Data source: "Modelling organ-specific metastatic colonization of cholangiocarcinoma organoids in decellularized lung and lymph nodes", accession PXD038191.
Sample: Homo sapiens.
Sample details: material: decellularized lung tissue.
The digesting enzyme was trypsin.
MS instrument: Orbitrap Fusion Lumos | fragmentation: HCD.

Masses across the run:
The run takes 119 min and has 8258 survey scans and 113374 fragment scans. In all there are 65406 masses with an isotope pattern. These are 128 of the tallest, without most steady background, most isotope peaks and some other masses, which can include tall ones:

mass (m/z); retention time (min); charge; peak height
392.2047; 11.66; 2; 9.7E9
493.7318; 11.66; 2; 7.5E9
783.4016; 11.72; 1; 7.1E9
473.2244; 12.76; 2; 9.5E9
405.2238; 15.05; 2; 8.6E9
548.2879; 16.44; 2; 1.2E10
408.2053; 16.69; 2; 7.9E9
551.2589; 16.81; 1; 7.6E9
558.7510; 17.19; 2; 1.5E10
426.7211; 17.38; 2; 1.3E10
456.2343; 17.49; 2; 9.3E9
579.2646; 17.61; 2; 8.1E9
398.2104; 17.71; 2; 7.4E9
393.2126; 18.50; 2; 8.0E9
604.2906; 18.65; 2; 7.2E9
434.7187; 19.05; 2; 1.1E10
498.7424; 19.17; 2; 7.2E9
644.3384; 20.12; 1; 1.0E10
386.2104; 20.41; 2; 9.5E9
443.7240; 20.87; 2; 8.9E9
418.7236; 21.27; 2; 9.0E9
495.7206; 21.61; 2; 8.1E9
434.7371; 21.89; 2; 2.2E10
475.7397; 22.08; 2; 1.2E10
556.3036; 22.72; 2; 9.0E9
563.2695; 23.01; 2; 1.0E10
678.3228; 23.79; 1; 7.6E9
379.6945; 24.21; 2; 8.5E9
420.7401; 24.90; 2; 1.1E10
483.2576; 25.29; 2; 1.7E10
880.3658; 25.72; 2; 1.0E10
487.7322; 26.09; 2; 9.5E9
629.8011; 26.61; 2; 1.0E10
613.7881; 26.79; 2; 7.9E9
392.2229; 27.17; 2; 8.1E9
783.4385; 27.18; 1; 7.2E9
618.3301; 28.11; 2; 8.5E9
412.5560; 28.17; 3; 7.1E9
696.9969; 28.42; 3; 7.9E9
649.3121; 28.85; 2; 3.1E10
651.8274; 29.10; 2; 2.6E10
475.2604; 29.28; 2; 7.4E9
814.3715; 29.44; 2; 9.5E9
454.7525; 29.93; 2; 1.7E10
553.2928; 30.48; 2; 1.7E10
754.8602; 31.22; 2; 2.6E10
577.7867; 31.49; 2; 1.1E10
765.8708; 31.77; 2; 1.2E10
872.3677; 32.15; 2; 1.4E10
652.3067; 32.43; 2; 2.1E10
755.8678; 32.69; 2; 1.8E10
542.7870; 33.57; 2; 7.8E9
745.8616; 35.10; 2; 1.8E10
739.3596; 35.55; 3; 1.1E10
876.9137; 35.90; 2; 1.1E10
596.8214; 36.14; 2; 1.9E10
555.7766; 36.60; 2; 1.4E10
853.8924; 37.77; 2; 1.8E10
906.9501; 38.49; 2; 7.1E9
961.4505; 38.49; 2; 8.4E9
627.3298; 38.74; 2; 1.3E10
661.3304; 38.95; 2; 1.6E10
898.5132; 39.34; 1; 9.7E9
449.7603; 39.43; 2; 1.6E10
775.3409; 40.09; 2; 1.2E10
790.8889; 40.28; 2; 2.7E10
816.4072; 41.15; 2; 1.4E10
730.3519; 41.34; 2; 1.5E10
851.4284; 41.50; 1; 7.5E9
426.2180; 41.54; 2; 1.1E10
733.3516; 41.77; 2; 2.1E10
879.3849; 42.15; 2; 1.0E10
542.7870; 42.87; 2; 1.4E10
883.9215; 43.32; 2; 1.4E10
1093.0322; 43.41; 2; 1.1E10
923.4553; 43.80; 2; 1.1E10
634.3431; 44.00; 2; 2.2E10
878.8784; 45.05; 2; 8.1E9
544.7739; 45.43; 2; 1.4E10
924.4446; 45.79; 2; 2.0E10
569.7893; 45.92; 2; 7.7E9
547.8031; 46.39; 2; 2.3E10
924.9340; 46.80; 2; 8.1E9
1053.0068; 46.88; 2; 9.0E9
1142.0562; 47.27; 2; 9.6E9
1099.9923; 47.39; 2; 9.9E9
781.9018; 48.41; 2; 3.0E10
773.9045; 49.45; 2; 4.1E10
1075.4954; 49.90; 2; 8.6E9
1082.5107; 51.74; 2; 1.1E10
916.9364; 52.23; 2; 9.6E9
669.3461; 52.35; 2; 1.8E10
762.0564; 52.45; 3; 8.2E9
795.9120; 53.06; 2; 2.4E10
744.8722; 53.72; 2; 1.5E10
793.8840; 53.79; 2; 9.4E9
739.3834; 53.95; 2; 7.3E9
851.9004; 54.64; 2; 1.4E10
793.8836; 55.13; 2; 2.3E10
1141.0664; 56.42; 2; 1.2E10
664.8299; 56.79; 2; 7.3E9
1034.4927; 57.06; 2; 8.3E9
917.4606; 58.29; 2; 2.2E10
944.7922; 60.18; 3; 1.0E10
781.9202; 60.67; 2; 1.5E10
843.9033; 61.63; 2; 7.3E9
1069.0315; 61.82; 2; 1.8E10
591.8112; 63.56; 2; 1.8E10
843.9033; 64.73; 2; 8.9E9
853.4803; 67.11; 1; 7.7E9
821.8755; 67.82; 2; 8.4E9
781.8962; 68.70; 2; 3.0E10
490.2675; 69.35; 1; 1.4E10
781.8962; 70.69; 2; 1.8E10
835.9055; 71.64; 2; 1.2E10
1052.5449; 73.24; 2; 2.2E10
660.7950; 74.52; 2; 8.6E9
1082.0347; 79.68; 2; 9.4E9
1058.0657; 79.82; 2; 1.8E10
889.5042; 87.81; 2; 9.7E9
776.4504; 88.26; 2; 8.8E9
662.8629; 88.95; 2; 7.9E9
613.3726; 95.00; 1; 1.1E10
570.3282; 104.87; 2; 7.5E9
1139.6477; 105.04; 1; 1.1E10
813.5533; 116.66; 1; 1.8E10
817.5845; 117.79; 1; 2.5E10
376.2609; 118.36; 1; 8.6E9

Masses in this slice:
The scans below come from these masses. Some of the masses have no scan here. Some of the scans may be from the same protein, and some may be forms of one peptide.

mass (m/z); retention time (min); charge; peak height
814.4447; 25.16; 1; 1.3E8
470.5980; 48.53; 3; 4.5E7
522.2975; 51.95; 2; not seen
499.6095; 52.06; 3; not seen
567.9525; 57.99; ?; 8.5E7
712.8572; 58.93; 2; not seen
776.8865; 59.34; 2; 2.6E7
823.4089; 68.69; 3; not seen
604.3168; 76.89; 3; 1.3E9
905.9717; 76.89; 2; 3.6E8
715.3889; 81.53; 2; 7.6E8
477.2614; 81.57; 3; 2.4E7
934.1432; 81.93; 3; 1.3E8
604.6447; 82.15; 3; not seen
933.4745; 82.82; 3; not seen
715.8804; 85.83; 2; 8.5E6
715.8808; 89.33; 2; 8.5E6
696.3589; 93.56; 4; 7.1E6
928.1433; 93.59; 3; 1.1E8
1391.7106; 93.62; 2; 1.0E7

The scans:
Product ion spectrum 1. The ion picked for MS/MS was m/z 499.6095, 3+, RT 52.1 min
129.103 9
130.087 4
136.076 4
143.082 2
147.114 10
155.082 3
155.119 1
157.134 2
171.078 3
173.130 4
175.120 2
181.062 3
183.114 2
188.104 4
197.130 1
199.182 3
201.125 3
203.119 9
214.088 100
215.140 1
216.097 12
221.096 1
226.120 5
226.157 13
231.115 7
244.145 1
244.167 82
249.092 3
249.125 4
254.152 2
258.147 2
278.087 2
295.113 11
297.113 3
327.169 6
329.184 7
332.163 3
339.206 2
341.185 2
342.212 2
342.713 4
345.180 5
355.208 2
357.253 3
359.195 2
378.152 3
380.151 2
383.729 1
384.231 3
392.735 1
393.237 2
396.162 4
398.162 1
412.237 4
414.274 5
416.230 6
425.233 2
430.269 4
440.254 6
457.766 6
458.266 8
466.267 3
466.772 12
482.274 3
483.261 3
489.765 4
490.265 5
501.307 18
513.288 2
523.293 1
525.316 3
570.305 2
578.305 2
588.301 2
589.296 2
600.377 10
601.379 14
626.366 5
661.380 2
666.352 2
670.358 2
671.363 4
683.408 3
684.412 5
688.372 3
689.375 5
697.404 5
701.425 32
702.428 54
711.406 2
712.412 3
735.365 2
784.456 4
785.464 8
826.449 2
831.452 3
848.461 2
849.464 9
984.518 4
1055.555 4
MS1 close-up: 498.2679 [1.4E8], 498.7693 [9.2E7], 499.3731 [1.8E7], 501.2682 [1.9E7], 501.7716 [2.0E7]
Candidate peptides:
1. SQLLAGTEATLGHAK, 90%
Fragment assignments: b2 = 216.10, y1 = 147.11, y1-H2O = 129.10, b3 = 329.18, y7 = 697.40, y6 = 626.37, a2 = 188.10, y4 = 412.24, y1-NH3 = 130.09, y10 = 984.52, y11 = 1055.56, y2-NH3 = 201.13, y5 = 525.32, y8 = 826.45, y3 = 355.21

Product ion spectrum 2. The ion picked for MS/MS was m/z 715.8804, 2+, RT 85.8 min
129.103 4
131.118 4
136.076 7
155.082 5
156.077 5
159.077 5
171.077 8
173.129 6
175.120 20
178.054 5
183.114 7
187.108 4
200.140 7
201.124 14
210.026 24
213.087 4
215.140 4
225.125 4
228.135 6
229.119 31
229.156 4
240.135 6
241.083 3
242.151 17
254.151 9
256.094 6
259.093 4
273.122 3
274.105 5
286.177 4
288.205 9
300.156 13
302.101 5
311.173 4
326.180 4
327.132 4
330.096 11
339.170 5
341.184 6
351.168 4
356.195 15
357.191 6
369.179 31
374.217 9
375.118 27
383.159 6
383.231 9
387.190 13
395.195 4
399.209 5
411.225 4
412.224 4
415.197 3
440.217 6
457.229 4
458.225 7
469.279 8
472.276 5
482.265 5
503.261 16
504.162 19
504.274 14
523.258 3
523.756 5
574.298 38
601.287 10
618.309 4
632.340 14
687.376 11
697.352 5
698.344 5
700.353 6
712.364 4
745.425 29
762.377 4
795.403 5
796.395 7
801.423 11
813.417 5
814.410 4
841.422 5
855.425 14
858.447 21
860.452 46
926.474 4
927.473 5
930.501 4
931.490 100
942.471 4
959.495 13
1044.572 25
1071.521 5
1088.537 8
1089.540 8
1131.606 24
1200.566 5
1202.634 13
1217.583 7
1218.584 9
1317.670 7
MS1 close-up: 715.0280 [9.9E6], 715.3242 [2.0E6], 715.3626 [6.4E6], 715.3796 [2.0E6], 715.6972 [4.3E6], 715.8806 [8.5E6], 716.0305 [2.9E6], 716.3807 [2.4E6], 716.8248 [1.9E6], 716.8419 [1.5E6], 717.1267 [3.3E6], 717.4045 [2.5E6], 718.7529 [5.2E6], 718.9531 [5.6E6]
Candidate peptides:
1. LN[+0.9840]ASIADLQSQ[+0.9840]LR, 95%
Fragment assignments: y8 = 931.49, y7 = 860.45, b4-H2O = 369.18, b2 = 229.12, y6 = 745.43, y9 = 1044.57, y10 = 1131.61, y1 = 175.12, LQ internal = 242.15, y4 = 504.27, y5 = 632.34, a2 = 201.12, b3 = 300.16, y11 = 1202.63, b4 = 387.19, y2 = 288.21, y12 = 1317.67, LQSQ[+0.9840] internal = 458.23, N[+0.9840]AS-H2O internal = 256.09, AS internal = 159.08, N[+0.9840]AS internal = 274.11, b5-H2O = 482.27

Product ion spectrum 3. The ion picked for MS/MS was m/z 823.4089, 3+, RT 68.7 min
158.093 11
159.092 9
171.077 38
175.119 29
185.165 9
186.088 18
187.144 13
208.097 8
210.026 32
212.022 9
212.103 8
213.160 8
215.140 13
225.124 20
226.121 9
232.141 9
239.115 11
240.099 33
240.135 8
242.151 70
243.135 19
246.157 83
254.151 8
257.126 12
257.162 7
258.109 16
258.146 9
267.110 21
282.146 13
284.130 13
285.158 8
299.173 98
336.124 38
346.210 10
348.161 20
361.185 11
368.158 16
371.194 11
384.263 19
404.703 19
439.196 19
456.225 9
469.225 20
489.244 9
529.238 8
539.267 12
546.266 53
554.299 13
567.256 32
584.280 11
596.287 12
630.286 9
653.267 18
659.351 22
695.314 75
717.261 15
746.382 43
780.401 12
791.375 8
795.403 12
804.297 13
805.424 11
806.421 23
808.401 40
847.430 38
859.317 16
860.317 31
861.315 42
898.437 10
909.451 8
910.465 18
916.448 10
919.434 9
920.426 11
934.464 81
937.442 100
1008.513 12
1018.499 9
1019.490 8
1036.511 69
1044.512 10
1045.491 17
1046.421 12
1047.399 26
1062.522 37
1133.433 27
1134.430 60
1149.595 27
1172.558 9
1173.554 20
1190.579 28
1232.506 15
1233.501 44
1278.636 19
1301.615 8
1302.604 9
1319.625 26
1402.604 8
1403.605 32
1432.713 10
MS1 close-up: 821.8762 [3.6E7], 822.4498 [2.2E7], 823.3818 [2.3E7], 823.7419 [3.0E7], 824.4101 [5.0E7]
Candidate peptides:
1. HETAQQLEVLEQQSTSLGQDAR, 99%
Fragment assignments: b8 = 937.44, LGQ internal = 299.17, y2 = 246.16, y9 = 934.46, b6 = 695.31, QL internal = 242.15, b9 = 1036.51, y5 = 546.27, y7 = 746.38, b7 = 808.40, y8 = 847.43, y10 = 1062.52, EQ-H2O internal = 240.10, b5 = 567.26, y1 = 175.12, y11 = 1190.58, b10 = 1149.60, y12 = 1319.63, y6 = 659.35, b2 = 267.11, LE-H2O internal = 225.12, b8^2 = 469.23, b6^2 = 348.16, y11-NH3 = 1173.55, b7^2 = 404.70, LE internal = 243.14, b11 = 1278.64, b4 = 439.20, GQ internal = 186.09, y10-NH3 = 1045.49, EQ internal = 258.11, b3 = 368.16, b5^2 = 284.13, LE-CO internal = 215.14, QQ internal = 257.13, a7 = 780.40, a9 = 1008.51, QLE internal = 371.19, y3 = 361.19, y1-NH3 = 158.09, a2 = 239.12, y13 = 1432.71, y10-H2O = 1044.51, y9-H2O = 916.45, VL-CO internal = 185.17, b8-H2O = 919.43, SLG internal = 258.15, b9-H2O = 1018.50, y12-NH3 = 1302.60, y4 = 489.24, y5-NH3 = 529.24, SLG-H2O internal = 240.14, b9-NH3 = 1019.49, a8 = 909.45, VL internal = 213.16, y12-H2O = 1301.62, b7-NH3 = 791.38

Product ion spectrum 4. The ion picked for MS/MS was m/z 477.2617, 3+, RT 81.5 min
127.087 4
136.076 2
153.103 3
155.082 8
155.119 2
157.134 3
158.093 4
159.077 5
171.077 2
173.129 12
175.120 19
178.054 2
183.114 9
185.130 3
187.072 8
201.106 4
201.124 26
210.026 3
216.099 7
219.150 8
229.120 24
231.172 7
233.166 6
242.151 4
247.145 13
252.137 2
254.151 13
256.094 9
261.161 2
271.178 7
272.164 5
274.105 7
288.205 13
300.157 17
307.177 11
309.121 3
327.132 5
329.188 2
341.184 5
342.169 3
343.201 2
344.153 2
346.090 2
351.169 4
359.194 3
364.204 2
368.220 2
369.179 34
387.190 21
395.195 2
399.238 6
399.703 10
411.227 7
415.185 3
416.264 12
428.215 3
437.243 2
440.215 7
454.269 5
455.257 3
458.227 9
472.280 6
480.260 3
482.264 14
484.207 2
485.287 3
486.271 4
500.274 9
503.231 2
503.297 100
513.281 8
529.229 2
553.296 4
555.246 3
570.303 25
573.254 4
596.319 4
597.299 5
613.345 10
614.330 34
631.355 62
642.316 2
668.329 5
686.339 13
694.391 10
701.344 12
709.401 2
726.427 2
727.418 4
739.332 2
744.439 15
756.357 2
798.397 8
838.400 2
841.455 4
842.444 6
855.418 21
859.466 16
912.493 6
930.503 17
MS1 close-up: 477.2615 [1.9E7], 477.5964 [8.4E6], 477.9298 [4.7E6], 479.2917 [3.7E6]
Against scan 2, the neutral mass is about 0.98 Da lighter. Shared peaks include scan 2's b2, b3, b4, y1 and y2. Moved by the same mass: that scan's y4 to 503.30, y5 to 631.36, y6 to 744.44, y7 to 859.47, y8 to 930.50.
Candidate peptides:
1. LN[+0.9840]ASIADLQSQLR, 98%
Fragment assignments: y4 = 503.30, y5 = 631.36, y5-NH3 = 614.33, b4-H2O = 369.18, a2 = 201.12, b2 = 229.12, b4 = 387.19, y1 = 175.12, b3 = 300.16, y8 = 930.50, y7 = 859.47, y6 = 744.44, b5-H2O = 482.26, b7 = 686.34, y2 = 288.21, y3 = 416.26, y5-H2O^2 = 307.18, y5-H2O = 613.35, b5 = 500.27, N[+0.9840]AS-H2O internal = 256.09, N[+0.9840]A internal = 187.07, N[+0.9840]AS internal = 274.11, QS internal = 216.10, y2-NH3 = 271.18, y3-NH3 = 399.24, y7-NH3 = 842.44, a5 = 472.28, y8-H2O = 912.49, AS internal = 159.08, a3 = 272.16, b7-H2O = 668.33, LQ internal = 242.15, y6-NH3 = 727.42, b6-H2O = 553.30, y7-H2O = 841.46, y4-NH3 = 486.27, y1-NH3 = 158.09, IA-CO internal = 157.13, a4 = 359.19, y4-H2O = 485.29, ADLQ internal = 428.22, IA internal = 185.13, y6-H2O = 726.43, ASIA internal = 343.20

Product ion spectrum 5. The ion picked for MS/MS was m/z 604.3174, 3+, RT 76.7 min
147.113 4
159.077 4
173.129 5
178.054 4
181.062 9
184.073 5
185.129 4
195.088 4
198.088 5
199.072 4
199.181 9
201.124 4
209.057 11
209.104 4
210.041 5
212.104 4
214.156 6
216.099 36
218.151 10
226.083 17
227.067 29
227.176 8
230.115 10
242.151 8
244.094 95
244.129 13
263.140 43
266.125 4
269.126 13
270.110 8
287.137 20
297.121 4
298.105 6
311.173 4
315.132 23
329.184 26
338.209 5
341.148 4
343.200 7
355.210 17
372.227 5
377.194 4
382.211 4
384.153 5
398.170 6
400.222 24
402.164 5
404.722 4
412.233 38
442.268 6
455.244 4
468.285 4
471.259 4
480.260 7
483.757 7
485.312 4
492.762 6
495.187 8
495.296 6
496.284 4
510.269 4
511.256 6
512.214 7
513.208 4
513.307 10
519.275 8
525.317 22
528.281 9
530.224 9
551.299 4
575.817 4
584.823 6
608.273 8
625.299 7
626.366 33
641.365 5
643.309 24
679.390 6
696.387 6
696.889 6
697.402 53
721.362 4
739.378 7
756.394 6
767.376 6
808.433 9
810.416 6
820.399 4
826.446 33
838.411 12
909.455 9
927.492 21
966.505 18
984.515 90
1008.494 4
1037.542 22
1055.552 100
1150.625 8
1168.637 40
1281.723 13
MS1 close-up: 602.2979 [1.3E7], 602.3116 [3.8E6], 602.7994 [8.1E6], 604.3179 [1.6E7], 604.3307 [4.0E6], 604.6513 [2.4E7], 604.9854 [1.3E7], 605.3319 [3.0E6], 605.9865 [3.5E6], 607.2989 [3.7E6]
Against scan 1, the neutral mass is about 314.12 Da heavier. Recurring here: that scan's y3, y4, y5, y6, y7, y8, y10 and y11. Shifted by that mass: scan 1's b2 to 530.22 (b5 here), b3 to 643.31 (b6 here).
Candidate peptides:
1. DQASQLLAGTEATLGHAK, 99%
Fragment assignments: y11 = 1055.55, b2 = 244.09, y10 = 984.52, y7 = 697.40, y12 = 1168.64, y4 = 412.23, a2 = 216.10, y8 = 826.45, y6 = 626.37, b2-NH3 = 227.07, SQL internal = 329.18, ASQL internal = 400.22, b6 = 643.31, b3 = 315.13, y5 = 525.32, y11-H2O = 1037.54, y9 = 927.49, a3 = 287.14, y10-H2O = 966.51, b2-H2O = 226.08, y3 = 355.21, y13 = 1281.72, AGT internal = 230.12, y2 = 218.15, y11^2 = 528.28, b5 = 530.22, LL-CO internal = 199.18, y8-H2O = 808.43, QL internal = 242.15, y12-H2O = 1150.63, LL internal = 227.18, y11-H2O^2 = 519.28, LAGT internal = 343.20, y10-H2O^2 = 483.76, b5-H2O = 512.21, b6-H2O = 625.30, y10^2 = 492.76, QL-CO internal = 214.16, b7 = 756.39, SQLL internal = 442.27, y14-H2O^2 iso1 = 696.89, b3-NH3 = 298.11, y14-H2O^2 = 696.39, y12^2 = 584.82, y7-H2O = 679.39, b4-H2O = 384.15, y13^2 = 641.37, b4 = 402.16, b3-H2O = 297.12, HA internal = 209.10, AGT-H2O internal = 212.10, AS internal = 159.08, y9-H2O^2 = 455.24, y8-H2O^2 = 404.72, GHA internal = 266.13, SQL-H2O internal = 311.17, y2-NH3 = 201.12, GH internal = 195.09, LA internal = 185.13, y12-H2O^2 = 575.82, y1 = 147.11

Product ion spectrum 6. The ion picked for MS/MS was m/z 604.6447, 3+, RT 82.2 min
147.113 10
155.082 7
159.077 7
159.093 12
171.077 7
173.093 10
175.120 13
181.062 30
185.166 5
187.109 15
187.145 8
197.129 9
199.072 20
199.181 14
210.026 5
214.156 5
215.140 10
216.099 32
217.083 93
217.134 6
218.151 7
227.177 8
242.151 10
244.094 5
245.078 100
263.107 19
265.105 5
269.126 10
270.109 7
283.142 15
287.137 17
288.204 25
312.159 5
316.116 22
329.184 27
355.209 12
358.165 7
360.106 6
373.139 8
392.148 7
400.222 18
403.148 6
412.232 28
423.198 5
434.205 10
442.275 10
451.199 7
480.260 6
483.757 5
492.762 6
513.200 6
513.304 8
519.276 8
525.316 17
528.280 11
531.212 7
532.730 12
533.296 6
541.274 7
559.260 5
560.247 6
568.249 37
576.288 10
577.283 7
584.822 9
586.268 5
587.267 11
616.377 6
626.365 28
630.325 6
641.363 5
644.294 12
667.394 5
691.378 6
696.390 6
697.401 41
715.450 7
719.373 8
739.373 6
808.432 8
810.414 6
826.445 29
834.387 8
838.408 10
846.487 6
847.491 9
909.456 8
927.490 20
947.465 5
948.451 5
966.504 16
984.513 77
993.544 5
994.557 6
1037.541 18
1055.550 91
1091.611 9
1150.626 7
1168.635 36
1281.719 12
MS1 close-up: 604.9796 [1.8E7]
Compared with scan 5, the neutral mass is about 0.98 Da heavier. The peaks in common include that scan's y10, y10^2, y11, y11^2, y12, y12^2, y13 and y13^2. Moved by the same mass: scan 5's b2 to 245.08, b3 to 316.12, b4 to 403.15, b5 to 531.21, b6 to 644.29.
Candidate peptides:
1. DQ[+0.9840]ASQLLAGTEATLGHAK, 98%
Fragment assignments: b2 = 245.08, a2 = 217.08, y11 = 1055.55, y10 = 984.51, y7 = 697.40, y12 = 1168.64, SQ internal = 216.10, y8 = 826.45, y4 = 412.23, y6 = 626.37, SQL internal = 329.18, b3 = 316.12, y9 = 927.49, y11-H2O = 1037.54, ASQL internal = 400.22, y5 = 525.32, ASQ internal = 287.14, y10-H2O = 966.50, LL-CO internal = 199.18, y13 = 1281.72, b6 = 644.29, y3 = 355.21, y11^2 = 528.28, y1 = 147.11, ASQ-H2O internal = 269.13, AT internal = 173.09, QL internal = 242.15, TL internal = 215.14, y12^2 = 584.82, TL-H2O internal = 197.13, TL-CO internal = 187.15, LL internal = 227.18, y8-H2O = 808.43, y11-H2O^2 = 519.28, y2 = 218.15, y12-H2O = 1150.63, AS internal = 159.08, b5 = 531.21, AT-H2O internal = 155.08, b4 = 403.15, y10^2 = 492.76, y14-H2O^2 = 696.39, b5-H2O = 513.20, y13^2 = 641.36, QL-CO internal = 214.16, y10-H2O^2 = 483.76

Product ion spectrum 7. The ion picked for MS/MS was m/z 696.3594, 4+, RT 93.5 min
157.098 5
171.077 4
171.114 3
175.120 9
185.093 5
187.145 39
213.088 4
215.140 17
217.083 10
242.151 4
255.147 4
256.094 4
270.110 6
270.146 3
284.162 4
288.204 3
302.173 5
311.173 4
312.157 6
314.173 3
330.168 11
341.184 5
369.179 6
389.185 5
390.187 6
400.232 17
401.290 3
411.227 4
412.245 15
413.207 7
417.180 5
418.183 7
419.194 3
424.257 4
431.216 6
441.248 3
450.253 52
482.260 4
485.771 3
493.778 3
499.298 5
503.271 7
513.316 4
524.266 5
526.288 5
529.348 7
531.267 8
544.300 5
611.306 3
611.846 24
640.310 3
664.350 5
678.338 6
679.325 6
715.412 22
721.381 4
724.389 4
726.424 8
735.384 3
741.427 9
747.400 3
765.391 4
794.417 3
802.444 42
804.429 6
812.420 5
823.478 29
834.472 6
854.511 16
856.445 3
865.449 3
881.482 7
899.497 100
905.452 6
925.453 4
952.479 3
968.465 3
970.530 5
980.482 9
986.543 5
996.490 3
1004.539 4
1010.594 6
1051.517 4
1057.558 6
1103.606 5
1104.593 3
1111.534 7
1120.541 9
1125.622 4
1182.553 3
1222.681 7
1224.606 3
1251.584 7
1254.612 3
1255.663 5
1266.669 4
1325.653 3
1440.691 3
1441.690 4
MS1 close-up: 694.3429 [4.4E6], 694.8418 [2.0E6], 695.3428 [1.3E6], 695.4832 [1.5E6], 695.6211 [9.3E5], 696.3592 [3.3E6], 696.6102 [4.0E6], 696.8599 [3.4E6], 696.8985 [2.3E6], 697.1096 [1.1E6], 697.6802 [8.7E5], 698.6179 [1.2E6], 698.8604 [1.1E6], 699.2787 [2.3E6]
Candidate peptides:
1. TLSELMSQTGHLGLAN[+0.9840]ASAPSGEQLLR, 85%
Fragment assignments: y8 = 899.50, y8^2 = 450.25, y7 = 802.44, a2 = 187.15, y6 = 715.41, b2 = 215.14, LSE internal = 330.17, SE internal = 217.08, y1 = 175.12, y4 = 529.35, b4-H2O = 413.21, y8-H2O = 881.48, b4 = 431.22, LSE-H2O internal = 312.16, b13^2 = 678.34, b5-H2O = 526.29, PS internal = 185.09, b3 = 302.17, b5 = 544.30, PS-CO internal = 157.10, y9 = 970.53, b3-H2O = 284.16, QL internal = 242.15, y9^2 = 485.77, y8-H2O^2 = 441.25, LG internal = 171.11, y3 = 401.29, y2 = 288.20

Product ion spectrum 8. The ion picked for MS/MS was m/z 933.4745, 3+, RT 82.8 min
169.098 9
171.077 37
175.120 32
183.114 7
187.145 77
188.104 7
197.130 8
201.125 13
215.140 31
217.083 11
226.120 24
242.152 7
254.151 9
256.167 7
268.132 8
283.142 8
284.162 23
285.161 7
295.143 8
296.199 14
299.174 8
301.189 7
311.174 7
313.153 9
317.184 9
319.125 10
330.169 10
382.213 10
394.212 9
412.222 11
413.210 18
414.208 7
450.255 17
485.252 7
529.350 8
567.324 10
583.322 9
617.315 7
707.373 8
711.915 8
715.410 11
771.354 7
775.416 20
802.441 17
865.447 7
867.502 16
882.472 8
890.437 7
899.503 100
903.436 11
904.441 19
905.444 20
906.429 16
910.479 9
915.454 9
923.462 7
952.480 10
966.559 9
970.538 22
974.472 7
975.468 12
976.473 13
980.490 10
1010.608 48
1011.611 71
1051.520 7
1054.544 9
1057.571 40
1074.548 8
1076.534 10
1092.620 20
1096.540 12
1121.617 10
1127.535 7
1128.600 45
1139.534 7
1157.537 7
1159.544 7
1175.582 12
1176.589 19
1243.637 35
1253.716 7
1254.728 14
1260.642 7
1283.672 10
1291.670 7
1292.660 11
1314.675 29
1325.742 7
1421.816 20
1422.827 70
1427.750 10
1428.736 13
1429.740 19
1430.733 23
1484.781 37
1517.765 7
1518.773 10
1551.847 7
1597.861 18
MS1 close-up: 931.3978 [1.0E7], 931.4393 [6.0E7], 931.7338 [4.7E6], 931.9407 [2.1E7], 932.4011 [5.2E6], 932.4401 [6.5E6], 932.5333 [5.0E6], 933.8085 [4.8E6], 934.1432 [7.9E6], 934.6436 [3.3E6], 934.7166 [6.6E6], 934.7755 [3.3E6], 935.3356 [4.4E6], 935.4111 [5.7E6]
Relative to scan 7, this peptide measures about 15.99 Da heavier. Shared peaks include scan 7's b2, y1, y4, y6, y7, y8, y8^2 and y9.
Candidate peptides:
1. TLSELM[+15.9949]SQTGHLGLAN[+0.9840]ASAPSGEQLLR, 99%
Fragment assignments: y8 = 899.50, a2 = 187.15, y11 = 1128.60, y10 = 1057.57, y15 = 1484.78, y12 = 1243.64, y1 = 175.12, b2 = 215.14, y13 = 1314.68, b3-H2O = 284.16, y9 = 970.54, b4-H2O = 413.21, y16 = 1597.86, y8^2 = 450.26, y7 = 802.44, b8 = 906.43, y25^2 = 1292.66, y6 = 715.41, y14 = 1427.75, LSE internal = 330.17, y21^2 = 1054.54, APSG internal = 313.15, y4 = 529.35, y8-NH3 = 882.47, b2-H2O = 197.13, y25-CH4SO^2 = 1260.64, GLA internal = 242.15

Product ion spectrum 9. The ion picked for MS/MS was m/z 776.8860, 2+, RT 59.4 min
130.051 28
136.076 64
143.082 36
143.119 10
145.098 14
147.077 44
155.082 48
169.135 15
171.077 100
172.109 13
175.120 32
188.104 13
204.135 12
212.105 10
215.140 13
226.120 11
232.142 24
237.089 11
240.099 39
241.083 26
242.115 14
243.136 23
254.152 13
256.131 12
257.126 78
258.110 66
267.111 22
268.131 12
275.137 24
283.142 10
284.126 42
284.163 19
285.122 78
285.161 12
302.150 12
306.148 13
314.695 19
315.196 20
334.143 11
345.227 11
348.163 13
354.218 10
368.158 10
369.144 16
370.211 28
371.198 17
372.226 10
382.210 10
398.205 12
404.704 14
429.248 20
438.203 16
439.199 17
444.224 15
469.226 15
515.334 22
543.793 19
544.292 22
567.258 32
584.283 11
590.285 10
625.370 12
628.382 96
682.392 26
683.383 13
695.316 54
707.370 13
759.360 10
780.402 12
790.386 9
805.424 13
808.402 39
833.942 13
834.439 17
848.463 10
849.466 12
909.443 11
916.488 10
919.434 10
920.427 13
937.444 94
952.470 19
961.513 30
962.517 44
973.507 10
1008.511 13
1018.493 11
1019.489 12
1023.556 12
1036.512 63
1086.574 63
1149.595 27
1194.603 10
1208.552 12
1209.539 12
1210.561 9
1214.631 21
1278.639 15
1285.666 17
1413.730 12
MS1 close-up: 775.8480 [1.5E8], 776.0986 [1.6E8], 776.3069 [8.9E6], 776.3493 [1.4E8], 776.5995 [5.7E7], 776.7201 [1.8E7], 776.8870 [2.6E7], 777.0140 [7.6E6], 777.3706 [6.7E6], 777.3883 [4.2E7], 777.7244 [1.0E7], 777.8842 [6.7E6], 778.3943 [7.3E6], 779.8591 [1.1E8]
Compared with scan 3, the neutral mass is about 915.45 Da lighter. The peaks in common include that scan's b6^2, b7, b7^2, b8, b8^2, b9, b10 and b11. Shifted by that mass: scan 3's y10 to 147.08 (y1 here), y11 to 275.14 (y2 here).
Candidate peptides:
1. HETAQQLEVLEQQ, 99%
Fragment assignments: b8 = 937.44, y2-H2O = 257.13, y2-NH3 = 258.11, b9 = 1036.51, b6 = 695.32, y1 = 147.08, b7 = 808.40, b5 = 567.26, y1-NH3 = 130.05, QQL internal = 370.21, b10 = 1149.60, y2 = 275.14, b2 = 267.11, b4 = 439.20, QLE internal = 371.20, b11 = 1278.64, b8^2 = 469.23, b7^2 = 404.70, b8-NH3 = 920.43, b6^2 = 348.16, b9-NH3 = 1019.49, a7 = 780.40, b9-H2O = 1018.49, a8 = 909.44, b8-H2O = 919.43, b3 = 368.16, b7-H2O = 790.39

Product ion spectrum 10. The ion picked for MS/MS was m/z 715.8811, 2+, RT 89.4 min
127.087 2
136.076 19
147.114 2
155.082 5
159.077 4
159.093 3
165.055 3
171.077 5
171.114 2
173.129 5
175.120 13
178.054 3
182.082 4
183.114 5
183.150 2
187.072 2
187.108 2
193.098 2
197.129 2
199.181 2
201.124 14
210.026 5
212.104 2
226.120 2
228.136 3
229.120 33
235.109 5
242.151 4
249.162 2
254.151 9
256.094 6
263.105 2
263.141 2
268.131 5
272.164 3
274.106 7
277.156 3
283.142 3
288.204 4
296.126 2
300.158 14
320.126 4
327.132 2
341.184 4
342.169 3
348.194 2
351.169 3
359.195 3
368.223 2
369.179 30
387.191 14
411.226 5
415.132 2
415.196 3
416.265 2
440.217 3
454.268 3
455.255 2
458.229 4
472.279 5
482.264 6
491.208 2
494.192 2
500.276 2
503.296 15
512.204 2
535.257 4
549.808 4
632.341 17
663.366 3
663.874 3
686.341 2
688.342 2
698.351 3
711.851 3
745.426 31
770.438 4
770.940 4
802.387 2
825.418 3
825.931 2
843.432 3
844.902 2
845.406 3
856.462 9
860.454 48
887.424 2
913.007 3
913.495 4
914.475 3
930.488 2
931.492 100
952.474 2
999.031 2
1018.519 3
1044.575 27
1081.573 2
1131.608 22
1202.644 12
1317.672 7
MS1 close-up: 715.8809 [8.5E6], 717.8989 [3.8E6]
The same precursor as scan 2, but 4 min later. A modification may sit on another residue here, which would move the fragments between the two sites. Shared peaks include scan 2's y5, y6, y7, y8, y9, y10, y11 and y12.
Candidate peptides:
1. LN[+0.9840]ASIADLQ[+0.9840]SQLR, 99%
Fragment assignments: y8 = 931.49, y7 = 860.45, b2 = 229.12, y6 = 745.43, b4-H2O = 369.18, y9 = 1044.58, y10 = 1131.61, y5 = 632.34, y4 = 503.30, b3 = 300.16, b4 = 387.19, a2 = 201.12, y1 = 175.12, y11 = 1202.64, N[+0.9840]AS internal = 274.11, y12 = 1317.67, b5-H2O = 482.26, N[+0.9840]AS-H2O internal = 256.09, a5 = 472.28, AS internal = 159.08, LQ[+0.9840]SQ internal = 458.23, y2 = 288.20, QL internal = 242.15, a3 = 272.16, a4 = 359.20, y7-NH3 = 843.43, b5 = 500.28, y3 = 416.27, N[+0.9840]A internal = 187.07, b7 = 686.34

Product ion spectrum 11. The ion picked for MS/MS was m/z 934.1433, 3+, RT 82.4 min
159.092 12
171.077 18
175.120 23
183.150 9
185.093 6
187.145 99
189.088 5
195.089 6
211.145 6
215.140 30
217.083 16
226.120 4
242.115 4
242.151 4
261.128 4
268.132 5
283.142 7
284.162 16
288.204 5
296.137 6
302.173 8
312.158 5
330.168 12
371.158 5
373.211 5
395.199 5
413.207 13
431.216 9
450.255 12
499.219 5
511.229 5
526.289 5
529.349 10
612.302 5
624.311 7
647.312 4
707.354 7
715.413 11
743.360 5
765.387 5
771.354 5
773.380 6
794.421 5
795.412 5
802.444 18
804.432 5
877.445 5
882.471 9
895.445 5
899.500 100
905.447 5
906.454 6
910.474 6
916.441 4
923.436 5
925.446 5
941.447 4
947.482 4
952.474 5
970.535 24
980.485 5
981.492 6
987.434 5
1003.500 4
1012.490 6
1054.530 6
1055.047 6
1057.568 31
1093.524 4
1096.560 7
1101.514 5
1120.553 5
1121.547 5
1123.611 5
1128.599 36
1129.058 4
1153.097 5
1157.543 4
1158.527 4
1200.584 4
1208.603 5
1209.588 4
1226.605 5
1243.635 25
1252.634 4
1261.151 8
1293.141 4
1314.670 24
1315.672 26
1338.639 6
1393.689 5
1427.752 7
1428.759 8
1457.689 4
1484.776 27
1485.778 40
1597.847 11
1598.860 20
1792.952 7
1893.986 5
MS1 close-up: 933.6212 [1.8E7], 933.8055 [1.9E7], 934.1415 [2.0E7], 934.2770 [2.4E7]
Candidate peptides:
1. TLSELM[+15.9949]SQTGHLGLAN[+0.9840]ASAPSGEQLLR via the M+2 peak, 90%
Fragment assignments: y8 = 899.50, a2 = 187.15, y15 iso1 = 1485.78, y11 = 1128.60, y10 = 1057.57, b2 = 215.14, y15 = 1484.78, y13 iso1 = 1315.67, y12 = 1243.64, y9 = 970.54, y13 = 1314.67, y1 = 175.12, y7 = 802.44, SE internal = 217.08, b3-H2O = 284.16, b4-H2O = 413.21, y8^2 = 450.26, LSE internal = 330.17, y6 = 715.41, y4 = 529.35, b4 = 431.22, y8-NH3 = 882.47, y14 iso1 = 1428.76, b3 = 302.17, y14 = 1427.75, GH internal = 195.09, PS internal = 185.09, TGH internal = 296.14, SE-CO internal = 189.09, b5-H2O = 526.29, y12-NH3 = 1226.61, PSGEQL internal = 612.30, y2 = 288.20, PSGEQ internal = 499.22, LSE-H2O internal = 312.16, PSGE internal = 371.16, LM[+15.9949] internal = 261.13, QL internal = 242.15, PSG internal = 242.12

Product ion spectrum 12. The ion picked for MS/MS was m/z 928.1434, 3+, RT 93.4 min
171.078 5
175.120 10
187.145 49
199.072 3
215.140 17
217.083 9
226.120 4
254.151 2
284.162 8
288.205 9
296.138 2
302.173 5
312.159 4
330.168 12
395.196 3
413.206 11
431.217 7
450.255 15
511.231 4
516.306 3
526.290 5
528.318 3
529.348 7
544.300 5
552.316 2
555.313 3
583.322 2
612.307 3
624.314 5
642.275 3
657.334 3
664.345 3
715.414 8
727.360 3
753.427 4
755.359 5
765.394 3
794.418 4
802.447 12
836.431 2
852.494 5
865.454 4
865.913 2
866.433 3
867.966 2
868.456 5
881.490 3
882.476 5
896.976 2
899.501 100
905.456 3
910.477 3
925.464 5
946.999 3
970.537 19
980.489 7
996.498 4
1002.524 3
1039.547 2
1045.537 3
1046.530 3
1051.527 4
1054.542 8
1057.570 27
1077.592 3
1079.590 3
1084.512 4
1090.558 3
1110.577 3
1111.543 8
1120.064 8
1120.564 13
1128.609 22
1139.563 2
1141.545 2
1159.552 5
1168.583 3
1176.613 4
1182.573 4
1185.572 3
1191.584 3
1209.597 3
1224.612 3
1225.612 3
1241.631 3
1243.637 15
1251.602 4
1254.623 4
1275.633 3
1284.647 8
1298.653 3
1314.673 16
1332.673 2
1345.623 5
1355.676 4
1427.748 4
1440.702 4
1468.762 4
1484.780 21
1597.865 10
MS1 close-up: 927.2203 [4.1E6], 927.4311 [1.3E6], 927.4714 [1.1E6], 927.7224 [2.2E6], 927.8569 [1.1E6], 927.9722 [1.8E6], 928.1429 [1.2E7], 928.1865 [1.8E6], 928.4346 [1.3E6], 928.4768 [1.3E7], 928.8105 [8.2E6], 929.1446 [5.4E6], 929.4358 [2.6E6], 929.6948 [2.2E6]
Same neutral mass as scan 7, at another charge and at about the same time. Shared peaks include scan 7's y1, y2, y4, y6, y7, y8, y8^2 and y9.
Candidate peptides:
1. TLSELMSQTGHLGLAN[+0.9840]ASAPSGEQLLR, 99%
Fragment assignments: y8 = 899.50, a2 = 187.15, y10 = 1057.57, y11 = 1128.61, y15 = 1484.78, y9 = 970.54, b2 = 215.14, y13 = 1314.67, y8^2 = 450.26, y12 = 1243.64, y22^2 iso1 = 1120.56, y7 = 802.45, LSE internal = 330.17, b4-H2O = 413.21, y16 = 1597.87, y1 = 175.12, SE internal = 217.08, y2 = 288.21, y21^2 = 1054.54, y25^2 = 1284.65, b3-H2O = 284.16, y6 = 715.41, y22^2 = 1120.06, b4 = 431.22, y4 = 529.35, b5-H2O = 526.29, y8-NH3 = 882.48, b3 = 302.17, b5 = 544.30, y14 = 1427.75, y23^2 = 1176.61, LSE-H2O internal = 312.16, b24-H2O^2 = 1182.57, b13 = 1355.68, b14 = 1468.76, y20-NH3^2 = 1002.52, a5 = 516.31, b11 = 1185.57, y8-H2O = 881.49, y19^2 = 947.00, PSGEQL internal = 612.31, y21-H2O^2 = 1045.54, y25-H2O^2 = 1275.63, b12 = 1298.65, b6-H2O = 657.33, SE-H2O internal = 199.07, b24^2 = 1191.58, y26-NH3^2 = 1332.67, TGH internal = 296.14, y17^2 = 867.97

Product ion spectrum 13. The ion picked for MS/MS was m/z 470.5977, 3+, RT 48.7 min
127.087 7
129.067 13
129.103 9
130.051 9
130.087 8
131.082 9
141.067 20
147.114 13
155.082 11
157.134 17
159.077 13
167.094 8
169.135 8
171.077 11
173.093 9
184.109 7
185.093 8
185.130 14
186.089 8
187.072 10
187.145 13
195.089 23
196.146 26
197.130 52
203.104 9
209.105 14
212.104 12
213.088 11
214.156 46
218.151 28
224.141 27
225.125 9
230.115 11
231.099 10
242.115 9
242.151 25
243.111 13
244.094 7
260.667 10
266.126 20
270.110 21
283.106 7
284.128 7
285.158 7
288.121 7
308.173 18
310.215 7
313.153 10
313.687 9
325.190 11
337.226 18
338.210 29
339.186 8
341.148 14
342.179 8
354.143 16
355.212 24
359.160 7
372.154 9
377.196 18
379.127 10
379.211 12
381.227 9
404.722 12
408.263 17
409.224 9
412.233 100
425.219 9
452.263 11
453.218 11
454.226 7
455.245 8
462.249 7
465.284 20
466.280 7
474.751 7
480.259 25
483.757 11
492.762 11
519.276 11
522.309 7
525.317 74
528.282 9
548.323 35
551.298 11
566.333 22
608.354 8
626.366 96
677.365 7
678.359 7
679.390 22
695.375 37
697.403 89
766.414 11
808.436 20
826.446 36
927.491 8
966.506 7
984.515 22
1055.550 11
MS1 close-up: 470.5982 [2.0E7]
Compared with scan 1, this peptide measures about 87.04 Da lighter. Shared peaks include scan 1's y3, y4, y5, y6, y7, y8, y10 and y11. Shifted by that mass: scan 1's b3 to 242.15 (b2 here).
Candidate peptides:
1. QLLAGTEATLGHAK, 99%
Fragment assignments: y4 = 412.23, y6 = 626.37, y7 = 697.40, y5 = 525.32, a2 = 214.16, b7-H2O = 695.38, y8 = 826.45, b3-NH3 = 338.21, y2 = 218.15, b2-H2O = 224.14, b2 = 242.15, y3 = 355.21, GH internal = 195.09, b6-H2O = 566.33, y7-H2O = 679.39, y10 = 984.52, GTE-H2O internal = 270.11, b5-H2O = 465.28, GHA internal = 266.13, y8-H2O = 808.44, GT-H2O internal = 141.07, b3-H2O = 337.23, LGH internal = 308.17, LA-CO internal = 157.13, b4-H2O = 408.26, HA internal = 209.11, LA internal = 185.13, AG internal = 129.07, GT internal = 159.08, y1 = 147.11, AGT-H2O internal = 212.10, y8-H2O^2 = 404.72, LGHA internal = 379.21, b8-H2O = 766.41, y10-H2O^2 = 483.76, y10^2 = 492.76, TE-H2O internal = 213.09, AT-H2O internal = 155.08, y11 = 1055.55, y11-H2O^2 = 519.28, AGT internal = 230.12, TE internal = 231.10, TLGH internal = 409.22, TE-CO internal = 203.10, AT internal = 173.09, b2-NH3 = 225.13, y1-H2O = 129.10, GT-CO internal = 131.08, y11^2 = 528.28, y6^2 = 313.69, y9-H2O^2 = 455.25, y6-H2O = 608.35, y9 = 927.49, GH-CO internal = 167.09, y1-NH3 = 130.09, y10-H2O = 966.51, GTE internal = 288.12, AGTE internal = 359.16

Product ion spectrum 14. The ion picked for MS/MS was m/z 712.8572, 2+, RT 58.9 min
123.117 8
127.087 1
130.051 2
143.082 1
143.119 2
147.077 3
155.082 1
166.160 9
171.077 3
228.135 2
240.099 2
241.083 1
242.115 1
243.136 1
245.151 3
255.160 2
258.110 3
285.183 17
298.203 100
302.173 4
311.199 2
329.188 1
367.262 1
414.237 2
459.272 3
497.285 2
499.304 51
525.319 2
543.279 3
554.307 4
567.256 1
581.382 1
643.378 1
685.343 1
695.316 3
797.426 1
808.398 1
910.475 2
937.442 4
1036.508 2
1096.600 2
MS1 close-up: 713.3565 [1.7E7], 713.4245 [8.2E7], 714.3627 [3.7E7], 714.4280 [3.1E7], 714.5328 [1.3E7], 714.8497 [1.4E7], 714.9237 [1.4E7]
Relative to scan 9, the neutral mass is about 128.06 Da lighter. Recurring here: that scan's b5, b6, b7, b8, b9 and y1.
Candidate peptides:
1. HETAQQLEVLEQ, 90%
Fragment assignments: b8 = 937.44, y2-H2O = 258.11, b6 = 695.32, y1 = 147.08, b9 = 1036.51, y1-NH3 = 130.05, b7 = 808.40, b5 = 567.26

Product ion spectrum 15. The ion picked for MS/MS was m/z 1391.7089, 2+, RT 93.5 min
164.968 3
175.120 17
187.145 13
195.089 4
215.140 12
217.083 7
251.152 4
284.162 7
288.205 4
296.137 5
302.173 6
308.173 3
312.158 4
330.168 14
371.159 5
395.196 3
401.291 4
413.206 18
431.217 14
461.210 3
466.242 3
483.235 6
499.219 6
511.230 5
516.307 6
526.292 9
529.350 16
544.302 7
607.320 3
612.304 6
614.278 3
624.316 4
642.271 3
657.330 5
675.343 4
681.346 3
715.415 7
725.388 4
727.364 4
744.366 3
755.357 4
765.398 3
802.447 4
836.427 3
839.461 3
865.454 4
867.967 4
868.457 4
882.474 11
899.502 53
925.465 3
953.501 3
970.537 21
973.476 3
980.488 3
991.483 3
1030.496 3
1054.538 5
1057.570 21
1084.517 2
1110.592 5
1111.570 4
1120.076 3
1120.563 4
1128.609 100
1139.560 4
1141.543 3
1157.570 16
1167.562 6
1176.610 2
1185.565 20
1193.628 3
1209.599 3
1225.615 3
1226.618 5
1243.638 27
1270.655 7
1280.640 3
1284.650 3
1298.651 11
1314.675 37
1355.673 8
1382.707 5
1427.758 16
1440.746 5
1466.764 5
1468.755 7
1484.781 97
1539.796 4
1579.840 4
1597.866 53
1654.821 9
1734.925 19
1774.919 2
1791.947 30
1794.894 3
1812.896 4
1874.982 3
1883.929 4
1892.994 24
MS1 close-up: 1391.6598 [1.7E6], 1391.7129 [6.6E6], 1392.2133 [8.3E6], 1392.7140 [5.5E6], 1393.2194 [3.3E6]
Same neutral mass as scan 12, at another charge and at about the same time. The peaks in common include that scan's y14, y15, y16, y17^2, y21^2, y22^2, y23^2 and y25^2.
Candidate peptides:
1. TLSELMSQTGHLGLAN[+0.9840]ASAPSGEQLLR, 99%
Fragment assignments: y11 = 1128.61, y15 = 1484.78, y16 = 1597.87, y8 = 899.50, y13 = 1314.68, y18 = 1791.95, y12 = 1243.64, y19 = 1892.99, y10 = 1057.57, y9 = 970.54, b11 = 1185.57, y17 = 1734.93, b4-H2O = 413.21, y1 = 175.12, y4 = 529.35, y14 = 1427.76, a11 = 1157.57, b4 = 431.22, LSE internal = 330.17, a2 = 187.15, b2 = 215.14, y8-NH3 = 882.47, b12 = 1298.65, b16 = 1654.82, b5-H2O = 526.29, b13 = 1355.67, b14 = 1468.76, SE internal = 217.08, b5 = 544.30, b3-H2O = 284.16, y6 = 715.42, a12 = 1270.66, a5 = 516.31, b3 = 302.17, PSGEQL internal = 612.30, b11-H2O = 1167.56, PSGEQ internal = 499.22, y15-H2O = 1466.76, y11-H2O = 1110.59, y12-NH3 = 1226.62, b6-H2O = 657.33, TGH internal = 296.14, p-H2O^2 = 1382.71, y21^2 = 1054.54, PSGE internal = 371.16, LSE-H2O internal = 312.16, b19 = 1883.93, y3 = 401.29, y7 = 802.45, y17^2 = 867.97, b15 = 1539.80, y2 = 288.21, b6 = 675.34, HL internal = 251.15, b18 = 1812.90, GH internal = 195.09, GHL internal = 308.17, b12-H2O = 1280.64, b7-H2O = 744.37, b9 = 991.48, b10-H2O = 1030.50, SELM internal = 461.21, y22^2 = 1120.08, b18-H2O = 1794.89, y12-H2O = 1225.62, y19-H2O = 1874.98, y25^2 = 1284.65, b9-H2O = 973.48, y18-NH3 = 1774.92, y23^2 = 1176.61

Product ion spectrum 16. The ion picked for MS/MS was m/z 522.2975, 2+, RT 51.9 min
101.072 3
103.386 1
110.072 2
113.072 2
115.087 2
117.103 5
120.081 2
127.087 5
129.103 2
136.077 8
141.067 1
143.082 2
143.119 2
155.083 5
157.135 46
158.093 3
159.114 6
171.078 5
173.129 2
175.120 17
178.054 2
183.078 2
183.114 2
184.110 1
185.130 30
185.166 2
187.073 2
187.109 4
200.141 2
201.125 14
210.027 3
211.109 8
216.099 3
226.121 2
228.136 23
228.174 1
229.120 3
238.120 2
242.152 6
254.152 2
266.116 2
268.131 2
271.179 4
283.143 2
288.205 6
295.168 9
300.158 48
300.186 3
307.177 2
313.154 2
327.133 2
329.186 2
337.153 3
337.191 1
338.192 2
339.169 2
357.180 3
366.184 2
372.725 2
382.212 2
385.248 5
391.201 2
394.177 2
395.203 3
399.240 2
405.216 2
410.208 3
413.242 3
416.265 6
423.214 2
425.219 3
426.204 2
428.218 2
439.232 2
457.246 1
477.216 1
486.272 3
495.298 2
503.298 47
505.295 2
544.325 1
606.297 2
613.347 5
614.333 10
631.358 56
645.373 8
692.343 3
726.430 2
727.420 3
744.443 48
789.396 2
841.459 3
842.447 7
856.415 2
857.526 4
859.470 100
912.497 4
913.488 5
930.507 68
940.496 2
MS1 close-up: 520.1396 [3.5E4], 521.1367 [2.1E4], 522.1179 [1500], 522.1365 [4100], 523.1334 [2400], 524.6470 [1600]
Relative to scan 4, this peptide measures about 386.18 Da lighter. Recurring here: scan 4's y1, y2, y3, y4, y5, y6, y7 and y8. Moved by the same mass: that scan's b7 to 300.16 (b3 here).
Candidate peptides:
1. IADLQSQLR, 99%
Fragment assignments: y7 = 859.47, y8 = 930.51, y5 = 631.36, y6 = 744.44, b3 = 300.16, y4 = 503.30, a2 = 157.14, b2 = 185.13, y1 = 175.12, DL-CO internal = 201.13, y5-NH3 = 614.33, y7-NH3 = 842.45, y2 = 288.21, LQ internal = 242.15, y3 = 416.27, y8-NH3 = 913.49, a4 = 385.25, y5-H2O = 613.35, y2-NH3 = 271.18, y8-H2O = 912.50, y4-NH3 = 486.27, DL internal = 229.12, QS internal = 216.10, y6-NH3 = 727.42, y7-H2O = 841.46, y1-NH3 = 158.09, immonium Q = 101.07, DLQ internal = 357.18, b4 = 413.24, AD internal = 187.07, ADLQ internal = 428.22, LQS internal = 329.19, y3-NH3 = 399.24, y6^2 = 372.73, y5-H2O^2 = 307.18, y6-H2O = 726.43, y8-NH3^2 = 457.25

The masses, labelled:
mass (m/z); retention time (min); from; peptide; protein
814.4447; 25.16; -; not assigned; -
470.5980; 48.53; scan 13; QLLAGTEATLGHAK; LAMA5
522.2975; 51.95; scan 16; IADLQSQLR; LAMA5
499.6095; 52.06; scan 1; SQLLAGTEATLGHAK; LAMA5
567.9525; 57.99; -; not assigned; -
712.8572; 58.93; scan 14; HETAQQLEVLEQ; LAMA5
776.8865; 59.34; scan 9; HETAQQLEVLEQQ; LAMA5
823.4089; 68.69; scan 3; HETAQQLEVLEQQSTSLGQDAR; LAMA5
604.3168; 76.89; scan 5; DQASQLLAGTEATLGHAK; LAMA5
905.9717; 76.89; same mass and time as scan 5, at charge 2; DQASQLLAGTEATLGHAK; LAMA5
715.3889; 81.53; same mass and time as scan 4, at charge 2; LN[+0.9840]ASIADLQSQLR; LAMA5
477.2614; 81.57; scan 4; LN[+0.9840]ASIADLQSQLR; LAMA5
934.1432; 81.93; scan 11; TLSELM[+15.9949]SQTGHLGLAN[+0.9840]ASAPSGEQLLR via the M+2 peak; LAMA5
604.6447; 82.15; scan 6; DQ[+0.9840]ASQLLAGTEATLGHAK; LAMA5
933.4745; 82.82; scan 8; TLSELM[+15.9949]SQTGHLGLAN[+0.9840]ASAPSGEQLLR; LAMA5
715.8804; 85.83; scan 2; LN[+0.9840]ASIADLQSQ[+0.9840]LR; LAMA5
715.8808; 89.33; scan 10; LN[+0.9840]ASIADLQ[+0.9840]SQLR; LAMA5
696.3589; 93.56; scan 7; TLSELMSQTGHLGLAN[+0.9840]ASAPSGEQLLR; LAMA5
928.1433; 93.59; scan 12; TLSELMSQTGHLGLAN[+0.9840]ASAPSGEQLLR; LAMA5
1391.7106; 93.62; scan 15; TLSELMSQTGHLGLAN[+0.9840]ASAPSGEQLLR; LAMA5

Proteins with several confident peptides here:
- Scans 1, 2, 3, 4, 5, 6, 7, 8, 9, 10, 11, 12, 13, 14, 15 and 16: 9 peptides of Laminin subunit alpha-5 (LAMA5, O15230). These scans cover residues 2208-2220, 2227-2248, 2259-2276 and 2288-2314 of its 3695 residues.